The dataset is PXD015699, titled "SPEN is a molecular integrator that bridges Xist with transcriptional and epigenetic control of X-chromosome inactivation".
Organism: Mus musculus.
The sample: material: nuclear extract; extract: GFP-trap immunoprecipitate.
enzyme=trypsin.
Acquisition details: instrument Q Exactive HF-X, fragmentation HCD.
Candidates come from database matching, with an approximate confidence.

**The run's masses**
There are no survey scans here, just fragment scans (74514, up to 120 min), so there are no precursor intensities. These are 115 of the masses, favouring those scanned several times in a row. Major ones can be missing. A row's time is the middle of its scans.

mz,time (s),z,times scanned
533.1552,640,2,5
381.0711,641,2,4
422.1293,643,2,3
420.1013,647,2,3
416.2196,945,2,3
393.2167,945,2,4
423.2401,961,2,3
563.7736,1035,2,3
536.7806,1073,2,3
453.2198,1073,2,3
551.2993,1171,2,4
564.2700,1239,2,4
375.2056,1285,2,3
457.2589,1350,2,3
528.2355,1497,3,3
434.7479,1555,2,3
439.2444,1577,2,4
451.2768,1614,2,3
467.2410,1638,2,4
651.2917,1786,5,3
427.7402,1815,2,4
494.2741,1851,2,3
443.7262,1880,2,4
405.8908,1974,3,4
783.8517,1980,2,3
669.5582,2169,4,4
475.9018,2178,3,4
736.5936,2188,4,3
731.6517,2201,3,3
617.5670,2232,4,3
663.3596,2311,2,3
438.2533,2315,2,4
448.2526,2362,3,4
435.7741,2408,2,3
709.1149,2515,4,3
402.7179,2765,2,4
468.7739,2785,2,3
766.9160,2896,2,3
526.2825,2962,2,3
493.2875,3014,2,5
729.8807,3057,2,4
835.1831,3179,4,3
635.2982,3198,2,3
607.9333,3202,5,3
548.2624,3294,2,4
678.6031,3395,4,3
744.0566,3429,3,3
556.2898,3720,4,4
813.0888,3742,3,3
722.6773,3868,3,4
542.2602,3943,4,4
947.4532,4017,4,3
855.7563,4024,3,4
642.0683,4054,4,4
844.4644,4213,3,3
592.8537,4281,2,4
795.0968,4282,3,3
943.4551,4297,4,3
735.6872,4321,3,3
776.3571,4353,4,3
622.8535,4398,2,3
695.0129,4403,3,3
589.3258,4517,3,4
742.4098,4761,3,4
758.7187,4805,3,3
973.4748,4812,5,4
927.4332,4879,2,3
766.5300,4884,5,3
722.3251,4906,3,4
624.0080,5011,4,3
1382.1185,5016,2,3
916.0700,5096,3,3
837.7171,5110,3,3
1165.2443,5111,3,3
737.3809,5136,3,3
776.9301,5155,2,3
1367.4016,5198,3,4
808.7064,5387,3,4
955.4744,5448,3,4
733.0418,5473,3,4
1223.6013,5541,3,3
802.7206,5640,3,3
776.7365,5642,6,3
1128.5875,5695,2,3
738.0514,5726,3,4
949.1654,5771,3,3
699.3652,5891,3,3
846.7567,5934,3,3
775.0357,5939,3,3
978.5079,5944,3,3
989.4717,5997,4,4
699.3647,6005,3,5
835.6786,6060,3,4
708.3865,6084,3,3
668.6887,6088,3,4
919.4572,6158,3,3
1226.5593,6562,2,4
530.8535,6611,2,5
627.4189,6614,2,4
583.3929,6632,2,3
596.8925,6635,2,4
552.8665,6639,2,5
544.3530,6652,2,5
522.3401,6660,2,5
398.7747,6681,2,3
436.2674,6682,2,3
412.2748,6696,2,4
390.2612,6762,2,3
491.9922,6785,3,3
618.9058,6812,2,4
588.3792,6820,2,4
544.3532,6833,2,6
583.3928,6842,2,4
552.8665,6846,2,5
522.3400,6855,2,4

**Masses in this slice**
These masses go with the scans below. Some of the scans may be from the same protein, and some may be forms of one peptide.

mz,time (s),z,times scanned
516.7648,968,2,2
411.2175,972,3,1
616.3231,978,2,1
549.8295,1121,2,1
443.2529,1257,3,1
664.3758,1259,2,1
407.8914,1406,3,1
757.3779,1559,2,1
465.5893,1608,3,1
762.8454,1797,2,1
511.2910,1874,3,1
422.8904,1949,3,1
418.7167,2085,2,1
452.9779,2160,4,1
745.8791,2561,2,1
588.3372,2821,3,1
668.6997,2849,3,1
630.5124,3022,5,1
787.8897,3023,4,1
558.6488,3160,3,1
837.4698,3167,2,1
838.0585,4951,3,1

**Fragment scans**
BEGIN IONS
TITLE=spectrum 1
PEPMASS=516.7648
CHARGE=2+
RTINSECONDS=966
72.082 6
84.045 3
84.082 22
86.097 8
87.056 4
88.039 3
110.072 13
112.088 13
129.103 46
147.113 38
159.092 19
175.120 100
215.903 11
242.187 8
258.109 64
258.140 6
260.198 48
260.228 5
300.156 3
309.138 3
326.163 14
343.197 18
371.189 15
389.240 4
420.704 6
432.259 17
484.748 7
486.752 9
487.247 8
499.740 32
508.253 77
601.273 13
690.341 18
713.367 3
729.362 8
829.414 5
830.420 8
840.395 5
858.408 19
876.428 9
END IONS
What it could be:
#1 WREEKER (80%)
#2 none of these (20%)
From: Ankyrin repeat domain-containing protein 11 (Ankrd11, E9Q4F7) (or a close relative), if the peptide is right
Ions assigned: y1 (175.120) | y3 (432.259) | y5 (690.341) | b4 (601.273) | b5 (729.362) | b6 (858.408) | y6-NH3 (829.414) | b2-NH3 (326.163) | b6-H2O (840.395) | b6-H2O^2+ (420.704) | a6 (830.420) | precursor-NH3^2+ (508.253) | imm. E-H2O (84.045) | imm. K-NH3 (84.082) | imm. R-NH3 (112.088) | imm. W (159.092)

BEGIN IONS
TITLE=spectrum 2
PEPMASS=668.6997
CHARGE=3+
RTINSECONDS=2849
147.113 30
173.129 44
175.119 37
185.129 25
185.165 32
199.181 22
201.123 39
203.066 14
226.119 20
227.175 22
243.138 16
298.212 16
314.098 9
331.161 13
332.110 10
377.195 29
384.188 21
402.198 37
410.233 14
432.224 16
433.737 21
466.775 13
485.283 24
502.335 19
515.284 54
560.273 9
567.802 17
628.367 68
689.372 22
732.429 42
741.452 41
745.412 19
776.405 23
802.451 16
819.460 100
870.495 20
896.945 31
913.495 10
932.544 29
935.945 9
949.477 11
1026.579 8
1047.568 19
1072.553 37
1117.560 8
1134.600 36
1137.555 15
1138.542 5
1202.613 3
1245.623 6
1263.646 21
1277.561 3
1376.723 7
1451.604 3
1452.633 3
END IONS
What it could be:
#1 SDKAILLESDLSTENKLK (99%)
From: Ankyrin repeat domain-containing protein 11 (Ankrd11, E9Q4F7)
Ions assigned: y1 (147.113) | y4 (502.335) | y6 (732.429) | y7 (819.460) | y7^2+ (410.233) | y8 (932.544) | y8^2+ (466.775) | y9 (1047.568) | y10 (1134.600) | y10^2+ (567.802) | y11 (1263.646) | y12 (1376.723) | y13^2+ (745.412) | b2 (203.066) | b3 (331.161) | b4 (402.198) | b5 (515.284) | b6 (628.367) | b7 (741.452) | b8 (870.495) | b10 (1072.553) | y11-H2O (1245.623) | b4-H2O (384.188) | int(LS-CO) (173.129) | int(AI) (185.129) | int(IL-CO) (199.181) | int(LS) (201.123) | int(IL) (227.175) | int(AIL) (298.212) | int(ESD-H2O) (314.098) | int(ESD) (332.110)

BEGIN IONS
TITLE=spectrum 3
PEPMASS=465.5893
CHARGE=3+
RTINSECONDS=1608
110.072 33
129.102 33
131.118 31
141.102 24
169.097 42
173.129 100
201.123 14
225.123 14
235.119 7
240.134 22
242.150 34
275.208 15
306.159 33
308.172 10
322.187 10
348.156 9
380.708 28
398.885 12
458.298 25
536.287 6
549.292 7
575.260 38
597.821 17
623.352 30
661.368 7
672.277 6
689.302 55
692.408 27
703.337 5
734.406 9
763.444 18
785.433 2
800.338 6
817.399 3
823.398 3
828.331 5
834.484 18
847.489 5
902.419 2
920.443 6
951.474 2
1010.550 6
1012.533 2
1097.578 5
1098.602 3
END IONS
What it could be:
#1 SIPSYLSEKDKK (99%)
From: Ankyrin repeat domain-containing protein 11 (Ankrd11, E9Q4F7)
Ions assigned: y2 (275.208) | y6 (734.406) | y7 (847.489) | y8 (1010.550) | y9 (1097.578) | y9^2+ (549.292) | y10^2+ (597.821) | y10^3+ (398.885) | b2 (201.123) | y1-H2O (129.102) | a2 (173.129) | int(PSY) (348.156)

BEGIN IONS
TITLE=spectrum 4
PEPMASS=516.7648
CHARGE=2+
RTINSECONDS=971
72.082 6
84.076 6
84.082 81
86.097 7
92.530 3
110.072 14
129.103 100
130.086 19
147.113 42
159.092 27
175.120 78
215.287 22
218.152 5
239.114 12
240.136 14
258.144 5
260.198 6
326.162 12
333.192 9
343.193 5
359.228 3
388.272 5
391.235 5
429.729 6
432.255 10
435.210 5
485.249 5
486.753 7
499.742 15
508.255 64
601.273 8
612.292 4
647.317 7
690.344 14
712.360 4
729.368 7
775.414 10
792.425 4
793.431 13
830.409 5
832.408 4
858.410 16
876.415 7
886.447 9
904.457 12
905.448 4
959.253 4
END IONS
What it could be:
#1 WREEKER (90%)
From: Ankyrin repeat domain-containing protein 11 (Ankrd11, E9Q4F7) (or a close relative)
Ions assigned: y1 (175.120) | y3 (432.255) | y5 (690.344) | b2 (343.193) | b4 (601.273) | b5 (729.368) | b6 (858.410) | b2-NH3 (326.162) | precursor-NH3^2+ (508.255) | imm. K-NH3 (84.082) | imm. W (159.092)

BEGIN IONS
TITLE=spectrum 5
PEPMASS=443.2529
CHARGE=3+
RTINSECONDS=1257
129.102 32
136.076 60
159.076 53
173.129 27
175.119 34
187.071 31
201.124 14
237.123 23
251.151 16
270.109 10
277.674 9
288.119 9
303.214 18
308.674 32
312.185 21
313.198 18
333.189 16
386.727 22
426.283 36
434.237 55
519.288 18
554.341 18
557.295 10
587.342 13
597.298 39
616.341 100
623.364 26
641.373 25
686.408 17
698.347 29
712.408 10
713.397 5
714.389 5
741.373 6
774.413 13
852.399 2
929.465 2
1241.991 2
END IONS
What it could be:
#1 RGVLQSAPSEKR (99%)
From: Ankyrin repeat domain-containing protein 11 (Ankrd11, E9Q4F7)
Ions assigned: y1 (175.119) | y2 (303.214) | y4 (519.288) | y5 (616.341) | y5^2+ (308.674) | y7 (774.413) | b3 (313.198) | b4 (426.283) | b5 (554.341) | b5^2+ (277.674) | b6 (641.373) | b7 (712.408) | b6-H2O (623.364) | b6-H2O^2+ (312.185) | int(SA) (159.076)
Probably co-isolated: DATYTSAR, charge 2, m/z 442.71; its peaks: b2 (187.071) | b3 (288.119) | y3 (333.189) | y4 (434.237) | y5 (597.298) | y6 (698.347)

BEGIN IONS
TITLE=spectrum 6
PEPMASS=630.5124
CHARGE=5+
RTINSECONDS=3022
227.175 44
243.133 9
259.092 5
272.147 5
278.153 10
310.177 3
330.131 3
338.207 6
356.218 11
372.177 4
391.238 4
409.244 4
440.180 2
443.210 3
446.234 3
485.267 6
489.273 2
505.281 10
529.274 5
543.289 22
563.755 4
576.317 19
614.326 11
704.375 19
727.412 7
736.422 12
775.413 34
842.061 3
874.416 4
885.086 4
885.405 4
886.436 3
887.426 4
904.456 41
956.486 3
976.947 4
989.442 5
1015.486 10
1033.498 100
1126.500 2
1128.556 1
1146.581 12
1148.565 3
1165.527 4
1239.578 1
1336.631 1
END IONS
What it could be:
#1 QLLAAGAEVNTKGLDDDTPLHDAANNGHYK (90%)
From: Ankyrin repeat domain-containing protein 11 (Ankrd11, E9Q4F7)
Ions assigned: y2 (310.177) | y8 (874.416) | y9 (989.442) | y10 (1126.500) | y10^2+ (563.755) | y11 (1239.578) | y12 (1336.631) | y18^2+ (976.947) | y23^3+ (842.061) | b3-NH3 (338.207) | b4-NH3 (409.244)
Probably co-isolated: LLEEAQANIMK, charge 2, m/z 630.34; its peaks: b2 (227.175) | y2 (278.153) | b3 (356.218) | y3 (391.238) | y4 (505.281) | y5 (576.317) | y6 (704.375) | y7 (775.413) | y8 (904.456) | y9 (1033.498) | y10 (1146.581)

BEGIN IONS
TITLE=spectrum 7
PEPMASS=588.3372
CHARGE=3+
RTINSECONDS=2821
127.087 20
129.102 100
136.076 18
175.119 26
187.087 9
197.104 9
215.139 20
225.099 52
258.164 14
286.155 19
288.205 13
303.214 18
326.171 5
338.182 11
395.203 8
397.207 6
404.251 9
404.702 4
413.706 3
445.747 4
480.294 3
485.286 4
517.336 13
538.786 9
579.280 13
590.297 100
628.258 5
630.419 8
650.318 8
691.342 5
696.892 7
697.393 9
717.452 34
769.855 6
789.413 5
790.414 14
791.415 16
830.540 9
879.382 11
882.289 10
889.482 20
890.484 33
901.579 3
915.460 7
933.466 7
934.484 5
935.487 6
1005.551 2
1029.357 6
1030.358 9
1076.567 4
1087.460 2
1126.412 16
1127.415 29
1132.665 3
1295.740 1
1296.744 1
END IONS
What it could be:
#1 ELKPYGSSAISILKEK (99%)
From: Ankyrin repeat domain-containing protein 11 (Ankrd11, E9Q4F7)
Ions assigned: y3 (404.251) | y4 (517.336) | y5 (630.419) | y6 (717.452) | y7 (830.540) | y8 (901.579) | y11 (1132.665) | y12 (1295.740) | y13^2+ (696.892) | b9 (933.466) | y1-H2O (129.102) | b9-H2O (915.460) | a2 (215.139) | imm. Y (136.076) | y13^2+ 13C (697.393) | y12 13C (1296.744)

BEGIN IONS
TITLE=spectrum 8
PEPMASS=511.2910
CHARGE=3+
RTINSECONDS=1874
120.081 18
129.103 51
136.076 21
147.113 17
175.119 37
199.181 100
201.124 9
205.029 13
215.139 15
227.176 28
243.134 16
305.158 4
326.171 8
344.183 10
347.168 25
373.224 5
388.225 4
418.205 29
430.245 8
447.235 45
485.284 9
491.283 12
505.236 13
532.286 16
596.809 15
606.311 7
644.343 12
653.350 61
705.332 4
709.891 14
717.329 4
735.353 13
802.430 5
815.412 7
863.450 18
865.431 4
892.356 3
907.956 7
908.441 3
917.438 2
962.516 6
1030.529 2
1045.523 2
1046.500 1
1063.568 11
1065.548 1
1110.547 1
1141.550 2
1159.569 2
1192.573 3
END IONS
What it could be:
#1 LILETVKEDSKEK (99%)
From: Ankyrin repeat domain-containing protein 11 (Ankrd11, E9Q4F7)
Ions assigned: y1 (147.113) | y4 (491.283) | y5 (606.311) | y6 (735.353) | y7 (863.450) | y8 (962.516) | y9 (1063.568) | y9^2+ (532.286) | y10^2+ (596.809) | y11^2+ (653.350) | y12^2+ (709.891) | b2 (227.176) | y1-H2O (129.103) | y11-H2O^2+ (644.343) | a2 (199.181) | int(TV) (201.124) | int(LE-CO) (215.139) | int(LE) (243.134) | int(LET-H2O) (326.171) | int(LET) (344.183)

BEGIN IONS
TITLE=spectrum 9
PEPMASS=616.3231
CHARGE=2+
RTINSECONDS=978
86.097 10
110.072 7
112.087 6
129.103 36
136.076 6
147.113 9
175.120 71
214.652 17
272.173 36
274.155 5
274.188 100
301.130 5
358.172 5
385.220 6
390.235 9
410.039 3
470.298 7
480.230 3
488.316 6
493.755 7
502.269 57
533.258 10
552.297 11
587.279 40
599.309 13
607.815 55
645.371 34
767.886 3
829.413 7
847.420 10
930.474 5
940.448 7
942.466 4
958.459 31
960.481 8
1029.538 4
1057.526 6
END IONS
What it could be:
#1 LDRSDGGKEVR (99%)
From: Ankyrin repeat domain-containing protein 11 (Ankrd11, E9Q4F7)
Ions assigned: y1 (175.120) | y2 (274.188) | y6 (645.371) | y8 (847.420) | y9^2+ (502.269) | b3 (385.220) | b5 (587.279) | b8 (829.413) | b9 (958.459) | b10 (1057.526) | y9-NH3^2+ (493.755) | b9-H2O (940.448) | a10 (1029.538) | precursor-NH3^2+ (607.815) | int(DGGK) (358.172) | imm. L/I (86.097) | imm. R-NH3 (112.087)

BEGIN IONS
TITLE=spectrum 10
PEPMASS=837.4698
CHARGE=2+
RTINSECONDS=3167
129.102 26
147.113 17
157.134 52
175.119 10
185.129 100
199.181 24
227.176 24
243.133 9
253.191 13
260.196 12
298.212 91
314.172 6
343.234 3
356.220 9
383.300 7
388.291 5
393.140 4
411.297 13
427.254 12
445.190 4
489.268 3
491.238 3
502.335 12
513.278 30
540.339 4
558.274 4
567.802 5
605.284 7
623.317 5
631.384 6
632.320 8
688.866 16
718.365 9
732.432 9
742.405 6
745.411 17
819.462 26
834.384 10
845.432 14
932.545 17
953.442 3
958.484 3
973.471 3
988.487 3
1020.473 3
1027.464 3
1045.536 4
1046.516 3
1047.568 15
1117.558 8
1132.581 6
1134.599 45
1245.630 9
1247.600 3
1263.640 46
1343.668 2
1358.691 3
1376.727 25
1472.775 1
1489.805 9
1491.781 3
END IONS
Against scan 2, the neutral mass is about 330.15 Da lighter. The peaks in common include that scan's y7, y8, y9, y10, y10^2+, y11, y12 and y13^2+. Moved by the same mass: scan 2's b5 to 185.129 (b2 here), b6 to 298.212 (b3 here), b7 to 411.297 (b4 here), b8 to 540.339 (b5 here), b10 to 742.405 (b7 here).
What it could be:
#1 AILLESDLSTENKLK (99%)
From: Ankyrin repeat domain-containing protein 11 (Ankrd11, E9Q4F7)
Ions assigned: y1 (147.113) | y2 (260.196) | y3 (388.291) | y4 (502.335) | y5 (631.384) | y6 (732.432) | y7 (819.462) | y8 (932.545) | y9 (1047.568) | y10 (1134.599) | y10^2+ (567.802) | y11 (1263.640) | y11^2+ (632.320) | y12 (1376.727) | y12^2+ (688.866) | y13 (1489.805) | y13^2+ (745.411) | b2 (185.129) | b3 (298.212) | b4 (411.297) | b5 (540.339) | b7 (742.405) | y1-H2O (129.102) | y11-H2O (1245.630) | y11-H2O^2+ (623.317) | y13-NH3 (1472.775) | a2 (157.134) | a4 (383.300) | int(IL-CO) (199.181) | int(IL) (227.176) | int(LE) (243.133) | int(LLE) (356.220) | int(LESD) (445.190)

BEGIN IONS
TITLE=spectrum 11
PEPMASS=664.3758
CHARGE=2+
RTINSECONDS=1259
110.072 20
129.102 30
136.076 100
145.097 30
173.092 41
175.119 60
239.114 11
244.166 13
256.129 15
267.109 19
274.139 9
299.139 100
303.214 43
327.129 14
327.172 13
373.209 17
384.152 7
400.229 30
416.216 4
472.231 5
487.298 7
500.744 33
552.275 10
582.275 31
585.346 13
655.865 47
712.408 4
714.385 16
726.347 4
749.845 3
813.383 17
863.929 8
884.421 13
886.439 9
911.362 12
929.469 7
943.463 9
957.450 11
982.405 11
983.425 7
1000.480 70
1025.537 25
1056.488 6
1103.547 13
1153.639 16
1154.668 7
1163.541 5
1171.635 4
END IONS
The same neutral mass as scan 5, at another charge and at about the same time. Recurring here: scan 5's b7, y1 and y2.
What it could be:
#1 RGVLQSAPSEKR (90%)
From: Ankyrin repeat domain-containing protein 11 (Ankrd11, E9Q4F7)
Ions assigned: y1 (175.119) | y2 (303.214) | y11 (1171.635) | b7 (712.408) | b10 (1025.537) | b11 (1153.639) | precursor-NH3^2+ (655.865)

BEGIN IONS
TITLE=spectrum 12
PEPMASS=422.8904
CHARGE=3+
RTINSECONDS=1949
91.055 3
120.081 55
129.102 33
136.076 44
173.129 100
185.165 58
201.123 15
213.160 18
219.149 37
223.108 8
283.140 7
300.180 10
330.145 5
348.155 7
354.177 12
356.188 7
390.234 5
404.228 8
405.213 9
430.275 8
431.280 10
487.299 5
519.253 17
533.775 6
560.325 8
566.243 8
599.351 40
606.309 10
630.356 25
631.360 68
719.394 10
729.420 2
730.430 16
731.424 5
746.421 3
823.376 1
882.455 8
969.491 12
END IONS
Compared with scan 3, this peptide measures about 128.10 Da lighter. The peaks in common include scan 3's b2. Shifted by that mass, divided by the ion's charge: that scan's y6 to 606.309 (y5 here), y7 to 719.394 (y6 here), y8 to 882.455 (y7 here), y9 to 969.491 (y8 here), y10^2+ to 533.775 (y9^2+ here).
What it could be:
#1 SIPSYLSEKDK (99%)
From: Ankyrin repeat domain-containing protein 11 (Ankrd11, E9Q4F7)
Ions assigned: y3 (390.234) | y5 (606.309) | y6 (719.394) | y7 (882.455) | y8 (969.491) | y9^2+ (533.775) | b2 (201.123) | y1-H2O (129.102) | a2 (173.129) | int(PSY-H2O) (330.145) | int(PSY) (348.155) | imm. Y (136.076)

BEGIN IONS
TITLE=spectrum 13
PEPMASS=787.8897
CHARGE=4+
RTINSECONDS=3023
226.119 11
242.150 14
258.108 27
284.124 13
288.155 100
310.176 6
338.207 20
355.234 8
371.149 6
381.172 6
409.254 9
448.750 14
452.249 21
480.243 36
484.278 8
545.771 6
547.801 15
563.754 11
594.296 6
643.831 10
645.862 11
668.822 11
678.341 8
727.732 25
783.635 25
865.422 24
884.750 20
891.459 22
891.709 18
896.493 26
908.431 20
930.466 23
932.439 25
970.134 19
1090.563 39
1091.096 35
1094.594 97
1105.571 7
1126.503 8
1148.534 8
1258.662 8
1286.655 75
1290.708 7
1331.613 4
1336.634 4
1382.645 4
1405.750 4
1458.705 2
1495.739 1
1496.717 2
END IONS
Same neutral mass as scan 6, at another charge and at about the same time. Recurring here: scan 6's y2, y10, y10^2+ and y12.
What it could be:
#1 QLLAAGAEVNTKGLDDDTPLHDAANNGHYK (90%)
From: Ankyrin repeat domain-containing protein 11 (Ankrd11, E9Q4F7)
Ions assigned: y2 (310.176) | y10 (1126.503) | y10^2+ (563.754) | y12 (1336.634) | y12^2+ (668.822) | y21^2+ (1148.534) | y25^3+ (884.750) | y26^3+ (908.431) | b2 (242.150) | b3 (355.234) | b3-NH3 (338.207) | precursor-NH3^4+ (783.635)

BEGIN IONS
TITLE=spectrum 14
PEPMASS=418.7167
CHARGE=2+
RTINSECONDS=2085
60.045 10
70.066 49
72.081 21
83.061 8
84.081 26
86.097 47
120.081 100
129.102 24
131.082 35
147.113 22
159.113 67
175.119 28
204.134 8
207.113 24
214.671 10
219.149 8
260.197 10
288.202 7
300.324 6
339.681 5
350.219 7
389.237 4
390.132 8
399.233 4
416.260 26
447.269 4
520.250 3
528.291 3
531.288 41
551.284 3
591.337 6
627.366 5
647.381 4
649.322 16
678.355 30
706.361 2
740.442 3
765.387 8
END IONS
What it could be:
#1 ASFDQLR (99%)
From: Ankyrin repeat domain-containing protein 11 (Ankrd11, E9Q4F7)
Ions assigned: y1 (175.119) | y2 (288.202) | y3 (416.260) | y4 (531.288) | y5 (678.355) | y5^2+ (339.681) | y6 (765.387) | y3-NH3 (399.233) | a2 (131.082) | imm. S (60.045) | imm. L/I (86.097) | imm. F (120.081)

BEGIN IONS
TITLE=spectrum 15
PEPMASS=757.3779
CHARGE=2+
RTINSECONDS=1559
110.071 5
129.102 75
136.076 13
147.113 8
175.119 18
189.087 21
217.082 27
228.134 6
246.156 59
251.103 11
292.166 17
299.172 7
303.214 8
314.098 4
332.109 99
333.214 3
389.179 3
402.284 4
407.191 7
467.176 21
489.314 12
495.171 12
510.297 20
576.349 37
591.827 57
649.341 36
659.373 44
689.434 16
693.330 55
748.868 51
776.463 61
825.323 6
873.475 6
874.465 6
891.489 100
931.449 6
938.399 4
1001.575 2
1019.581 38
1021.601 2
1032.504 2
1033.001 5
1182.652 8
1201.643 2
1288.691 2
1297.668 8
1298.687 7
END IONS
What it could be:
#1 SEDYKDSISSVRK (99%)
From: Ankyrin repeat domain-containing protein 11 (Ankrd11, E9Q4F7)
Ions assigned: y1 (147.113) | y2 (303.214) | y3 (402.284) | y4 (489.314) | y5 (576.349) | y6 (689.434) | y7 (776.463) | y8 (891.489) | y9 (1019.581) | y9^2+ (510.297) | y10 (1182.652) | y10^2+ (591.827) | y11 (1297.668) | y11^2+ (649.341) | b2 (217.082) | b3 (332.109) | b4 (495.171) | b7 (825.323) | b8 (938.399) | y1-H2O (129.102) | y8-H2O (873.475) | y8-NH3 (874.465) | y9-H2O (1001.575) | b3-H2O (314.098) | a2 (189.087) | a4 (467.176) | precursor-NH3^2+ (748.868) | int(YK) (292.166) | int(DYK) (407.191) | imm. Y (136.076)

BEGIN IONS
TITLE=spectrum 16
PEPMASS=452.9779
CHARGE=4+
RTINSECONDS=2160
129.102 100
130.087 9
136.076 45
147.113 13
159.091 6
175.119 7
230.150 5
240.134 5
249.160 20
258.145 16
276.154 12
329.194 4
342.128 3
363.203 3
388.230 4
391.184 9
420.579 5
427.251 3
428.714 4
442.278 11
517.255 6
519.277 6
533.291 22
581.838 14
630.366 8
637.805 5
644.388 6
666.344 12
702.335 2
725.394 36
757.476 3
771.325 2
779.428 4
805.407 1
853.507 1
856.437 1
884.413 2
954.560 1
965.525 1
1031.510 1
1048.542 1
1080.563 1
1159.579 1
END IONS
What it could be:
#1 MKPEDKDWLFKDEK (99%)
From: Ankyrin repeat domain-containing protein 11 (Ankrd11, E9Q4F7)
Ions assigned: y1 (147.113) | y2 (276.154) | y3 (391.184) | y4 (519.277) | y5 (666.344) | y6 (779.428) | y12^3+ (517.255) | y1-H2O (129.102) | y1-NH3 (130.087) | y2-H2O (258.145) | int(PED) (342.128) | int(PEDKDW) (771.325) | imm. W (159.091)

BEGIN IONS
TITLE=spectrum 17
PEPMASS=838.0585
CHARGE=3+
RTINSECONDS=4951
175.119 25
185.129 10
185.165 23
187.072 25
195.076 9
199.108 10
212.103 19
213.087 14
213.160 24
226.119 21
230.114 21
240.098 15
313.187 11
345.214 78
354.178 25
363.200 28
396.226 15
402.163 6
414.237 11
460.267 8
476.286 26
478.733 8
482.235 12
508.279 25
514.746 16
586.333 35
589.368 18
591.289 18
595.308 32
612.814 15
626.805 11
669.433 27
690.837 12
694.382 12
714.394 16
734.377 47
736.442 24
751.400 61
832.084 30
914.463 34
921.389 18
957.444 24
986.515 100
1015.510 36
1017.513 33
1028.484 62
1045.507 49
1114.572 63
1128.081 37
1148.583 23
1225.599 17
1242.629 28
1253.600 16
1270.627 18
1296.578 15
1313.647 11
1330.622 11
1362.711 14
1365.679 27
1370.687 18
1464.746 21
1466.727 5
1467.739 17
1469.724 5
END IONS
What it could be:
#1 DASQFEKDFLDAETYGVSYPTK selected as M+1 (99%)
From: Ankyrin repeat domain-containing protein 11 (Ankrd11, E9Q4F7)
Ions assigned: y3 (345.214) | y4 (508.279) | y5 (595.308) | y6 (694.382) | y7 (751.400) | y8 (914.463) | y9 (1015.510) | y12 (1330.622) | b2 (187.072) | b4 (402.163) | b8 (921.389) | b11 (1296.578) | y7-NH3 (734.377)

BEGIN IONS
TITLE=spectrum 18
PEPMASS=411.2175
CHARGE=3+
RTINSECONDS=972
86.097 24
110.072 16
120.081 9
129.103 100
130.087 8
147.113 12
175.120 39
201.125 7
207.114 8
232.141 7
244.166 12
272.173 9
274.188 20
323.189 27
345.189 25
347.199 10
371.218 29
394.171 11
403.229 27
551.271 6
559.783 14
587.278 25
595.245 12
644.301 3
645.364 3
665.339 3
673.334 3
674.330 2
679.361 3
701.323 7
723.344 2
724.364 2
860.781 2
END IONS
Same neutral mass as scan 9, at another charge and at about the same time. The peaks in common include that scan's b5, y1, y2 and y6.
What it could be:
#1 LDRSDGGKEVR (99%)
From: Ankyrin repeat domain-containing protein 11 (Ankrd11, E9Q4F7)
Ions assigned: y1 (175.120) | y2 (274.188) | y3 (403.229) | y6 (645.364) | y6^2+ (323.189) | y10^2+ (559.783) | b5 (587.278) | b6 (644.301) | b7 (701.323) | y10-NH3^2+ (551.271) | a2 (201.125) | imm. L/I (86.097)

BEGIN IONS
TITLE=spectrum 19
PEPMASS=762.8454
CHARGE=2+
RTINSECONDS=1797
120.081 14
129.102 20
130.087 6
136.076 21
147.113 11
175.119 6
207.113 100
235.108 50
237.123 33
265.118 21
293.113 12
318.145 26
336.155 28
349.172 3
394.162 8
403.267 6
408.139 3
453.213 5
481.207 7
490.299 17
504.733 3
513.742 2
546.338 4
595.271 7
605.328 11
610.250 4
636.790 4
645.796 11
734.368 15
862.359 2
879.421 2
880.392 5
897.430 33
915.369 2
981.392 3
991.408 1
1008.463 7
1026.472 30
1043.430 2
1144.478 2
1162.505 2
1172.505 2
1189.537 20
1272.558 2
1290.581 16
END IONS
What it could be:
#1 SFTYEYEDSKQK (99%)
From: Ankyrin repeat domain-containing protein 11 (Ankrd11, E9Q4F7)
Ions assigned: y1 (147.113) | y3 (403.267) | y4 (490.299) | y5 (605.328) | y6 (734.368) | y7 (897.430) | y8 (1026.472) | y8^2+ (513.742) | y9 (1189.537) | y9^2+ (595.271) | y10 (1290.581) | y10^2+ (645.796) | b2 (235.108) | b3 (336.155) | y1-H2O (129.102) | y1-NH3 (130.087) | y7-H2O (879.421) | y8-H2O (1008.463) | y8-H2O^2+ (504.733) | y9-NH3 (1172.505) | y10-H2O^2+ (636.790) | b3-H2O (318.145) | b4-H2O (481.207) | b5-H2O (610.250) | a2 (207.113) | int(TY-CO) (237.123) | int(TY) (265.118) | int(YE) (293.113) | int(TYE) (394.162) | int(YED) (408.139) | imm. F (120.081) | imm. Y (136.076)

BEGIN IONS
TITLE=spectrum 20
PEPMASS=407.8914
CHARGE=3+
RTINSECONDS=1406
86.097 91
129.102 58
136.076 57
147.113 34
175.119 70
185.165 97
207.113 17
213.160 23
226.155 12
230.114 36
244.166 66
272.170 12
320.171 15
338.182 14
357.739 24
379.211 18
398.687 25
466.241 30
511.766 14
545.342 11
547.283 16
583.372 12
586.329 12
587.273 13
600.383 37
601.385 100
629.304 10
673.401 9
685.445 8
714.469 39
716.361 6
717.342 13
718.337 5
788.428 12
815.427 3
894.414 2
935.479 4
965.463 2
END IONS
What it could be:
#1 KASFDQLREK (99%)
From: Ankyrin repeat domain-containing protein 11 (Ankrd11, E9Q4F7)
Ions assigned: y1 (147.113) | y4 (545.342) | y5 (673.401) | y6 (788.428) | y8^2+ (511.766) | y9^2+ (547.283) | y1-H2O (129.102) | imm. L/I (86.097)

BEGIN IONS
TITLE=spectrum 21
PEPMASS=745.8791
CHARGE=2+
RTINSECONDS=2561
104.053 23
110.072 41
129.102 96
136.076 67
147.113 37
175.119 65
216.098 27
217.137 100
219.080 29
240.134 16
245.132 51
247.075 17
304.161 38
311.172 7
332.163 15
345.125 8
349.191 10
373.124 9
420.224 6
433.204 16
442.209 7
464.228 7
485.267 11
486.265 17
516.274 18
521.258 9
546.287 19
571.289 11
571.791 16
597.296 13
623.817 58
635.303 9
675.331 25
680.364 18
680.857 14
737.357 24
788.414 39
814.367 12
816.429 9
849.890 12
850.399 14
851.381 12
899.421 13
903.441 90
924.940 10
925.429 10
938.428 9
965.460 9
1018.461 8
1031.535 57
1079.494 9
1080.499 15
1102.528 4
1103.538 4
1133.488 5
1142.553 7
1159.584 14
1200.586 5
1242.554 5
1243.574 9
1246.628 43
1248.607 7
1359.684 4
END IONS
What it could be:
#1 MLSQKDLEIEER (99%)
From: Ankyrin repeat domain-containing protein 11 (Ankrd11, E9Q4F7)
Ions assigned: y1 (175.119) | y2 (304.161) | y3 (433.204) | y4 (546.287) | y5 (675.331) | y6 (788.414) | y7 (903.441) | y8 (1031.535) | y8^2+ (516.274) | y10 (1246.628) | y10^2+ (623.817) | y11^2+ (680.364) | b2 (245.132) | b3 (332.163) | b7 (816.429) | y9-NH3^2+ (571.791) | b4-H2O (442.209) | b5-NH3 (571.289) | a2 (217.137) | int(SQ) (216.098) | imm. M (104.053)

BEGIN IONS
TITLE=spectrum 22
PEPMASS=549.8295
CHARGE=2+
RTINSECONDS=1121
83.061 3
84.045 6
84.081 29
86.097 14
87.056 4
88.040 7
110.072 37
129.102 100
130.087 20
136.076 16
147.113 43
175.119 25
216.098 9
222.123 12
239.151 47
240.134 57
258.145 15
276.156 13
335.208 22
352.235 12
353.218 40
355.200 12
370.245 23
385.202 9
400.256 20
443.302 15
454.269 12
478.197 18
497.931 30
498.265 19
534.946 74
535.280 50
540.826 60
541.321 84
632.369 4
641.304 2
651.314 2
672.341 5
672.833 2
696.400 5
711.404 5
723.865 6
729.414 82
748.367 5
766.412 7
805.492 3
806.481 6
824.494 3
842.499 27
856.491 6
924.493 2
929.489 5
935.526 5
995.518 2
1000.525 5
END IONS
What it could be:
#1 QKLPEKVEK (99%)
From: Ankyrin repeat domain-containing protein 11 (Ankrd11, E9Q4F7)
Ions assigned: y1 (147.113) | y2 (276.156) | y6 (729.414) | y7 (842.499) | b3 (370.245) | y1-H2O (129.102) | y1-NH3 (130.087) | y2-H2O (258.145) | y6-H2O (711.404) | y7-H2O (824.494) | b2-H2O (239.151) | b2-NH3 (240.134) | b3-H2O (352.235) | b3-NH3 (353.218) | b7-H2O (805.492) | b7-NH3 (806.481) | b8-NH3 (935.526) | precursor-H2O^2+ (540.826) | precursor-NH3^2+ (541.321) | int(PEK) (355.200) | int(PEKV) (454.269) | imm. E-H2O (84.045) | imm. K-NH3 (84.081) | imm. L/I (86.097)

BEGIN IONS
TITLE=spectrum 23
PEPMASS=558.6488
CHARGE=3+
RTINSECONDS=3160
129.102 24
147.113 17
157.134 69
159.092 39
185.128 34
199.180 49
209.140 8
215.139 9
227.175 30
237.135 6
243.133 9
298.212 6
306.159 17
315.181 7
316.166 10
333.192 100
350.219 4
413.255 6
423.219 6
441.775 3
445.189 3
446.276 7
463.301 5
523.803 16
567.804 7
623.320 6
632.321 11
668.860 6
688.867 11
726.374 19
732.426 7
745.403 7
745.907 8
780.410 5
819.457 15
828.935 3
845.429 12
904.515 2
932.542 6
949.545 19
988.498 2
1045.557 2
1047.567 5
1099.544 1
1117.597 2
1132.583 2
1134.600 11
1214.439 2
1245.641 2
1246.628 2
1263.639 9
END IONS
The same neutral mass as scan 10, at another charge and at about the same time. Shared peaks include that scan's y8, y9, y10, y10^2+, y11, y11^2+, y12^2+ and y13^2+.
What it could be:
#1 AILLESDLSTENKLK (99%)
From: Ankyrin repeat domain-containing protein 11 (Ankrd11, E9Q4F7)
Ions assigned: y1 (147.113) | y6 (732.426) | y7 (819.457) | y8 (932.542) | y9 (1047.567) | y10 (1134.600) | y10^2+ (567.804) | y11 (1263.639) | y11^2+ (632.321) | y12^2+ (688.867) | y13^2+ (745.403) | b2 (185.128) | b3 (298.212) | y1-H2O (129.102) | y11-H2O (1245.641) | y11-H2O^2+ (623.320) | a2 (157.134) | y13^2+ 13C (745.907)

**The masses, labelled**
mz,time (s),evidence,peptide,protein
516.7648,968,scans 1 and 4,WREEKER,Ankrd11 (or a close relative)
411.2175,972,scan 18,LDRSDGGKEVR,Ankrd11
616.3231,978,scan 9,LDRSDGGKEVR,Ankrd11
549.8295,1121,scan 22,QKLPEKVEK,Ankrd11
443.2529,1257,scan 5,RGVLQSAPSEKR,Ankrd11
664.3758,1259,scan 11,RGVLQSAPSEKR,Ankrd11
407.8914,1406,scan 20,KASFDQLREK,Ankrd11
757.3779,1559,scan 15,SEDYKDSISSVRK,Ankrd11
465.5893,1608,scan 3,SIPSYLSEKDKK,Ankrd11
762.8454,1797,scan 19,SFTYEYEDSKQK,Ankrd11
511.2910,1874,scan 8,LILETVKEDSKEK,Ankrd11
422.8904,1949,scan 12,SIPSYLSEKDK,Ankrd11
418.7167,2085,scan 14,ASFDQLR,Ankrd11
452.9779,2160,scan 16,MKPEDKDWLFKDEK,Ankrd11
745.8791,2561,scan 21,MLSQKDLEIEER,Ankrd11
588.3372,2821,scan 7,ELKPYGSSAISILKEK,Ankrd11
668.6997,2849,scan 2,SDKAILLESDLSTENKLK,Ankrd11
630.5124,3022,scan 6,QLLAAGAEVNTKGLDDDTPLHDAANNGHYK,Ankrd11
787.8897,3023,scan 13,QLLAAGAEVNTKGLDDDTPLHDAANNGHYK,Ankrd11
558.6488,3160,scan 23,AILLESDLSTENKLK,Ankrd11
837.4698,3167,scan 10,AILLESDLSTENKLK,Ankrd11
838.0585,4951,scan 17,DASQFEKDFLDAETYGVSYPTK selected as M+1,Ankrd11

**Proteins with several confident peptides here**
- Scans 2, 3, 4, 5, 6, 7, 8, 9, 10, 11, 12, 13, 14, 15, 16, 17, 18, 19, 20, 21, 22 and 23: 18 peptides of Ankyrin repeat domain-containing protein 11 (Ankrd11, E9Q4F7). These scans cover residues 42-52, 219-248, 601-612, 660-689, 707-720, 879-891, 932-943, 1068-1077, 1230-1238, 1373-1407, 1442-1457, 1467-1473 and 1576-1587 of its 2643 residues. 1 of the peptides could also come from a close relative. Scan 1 may belong here too.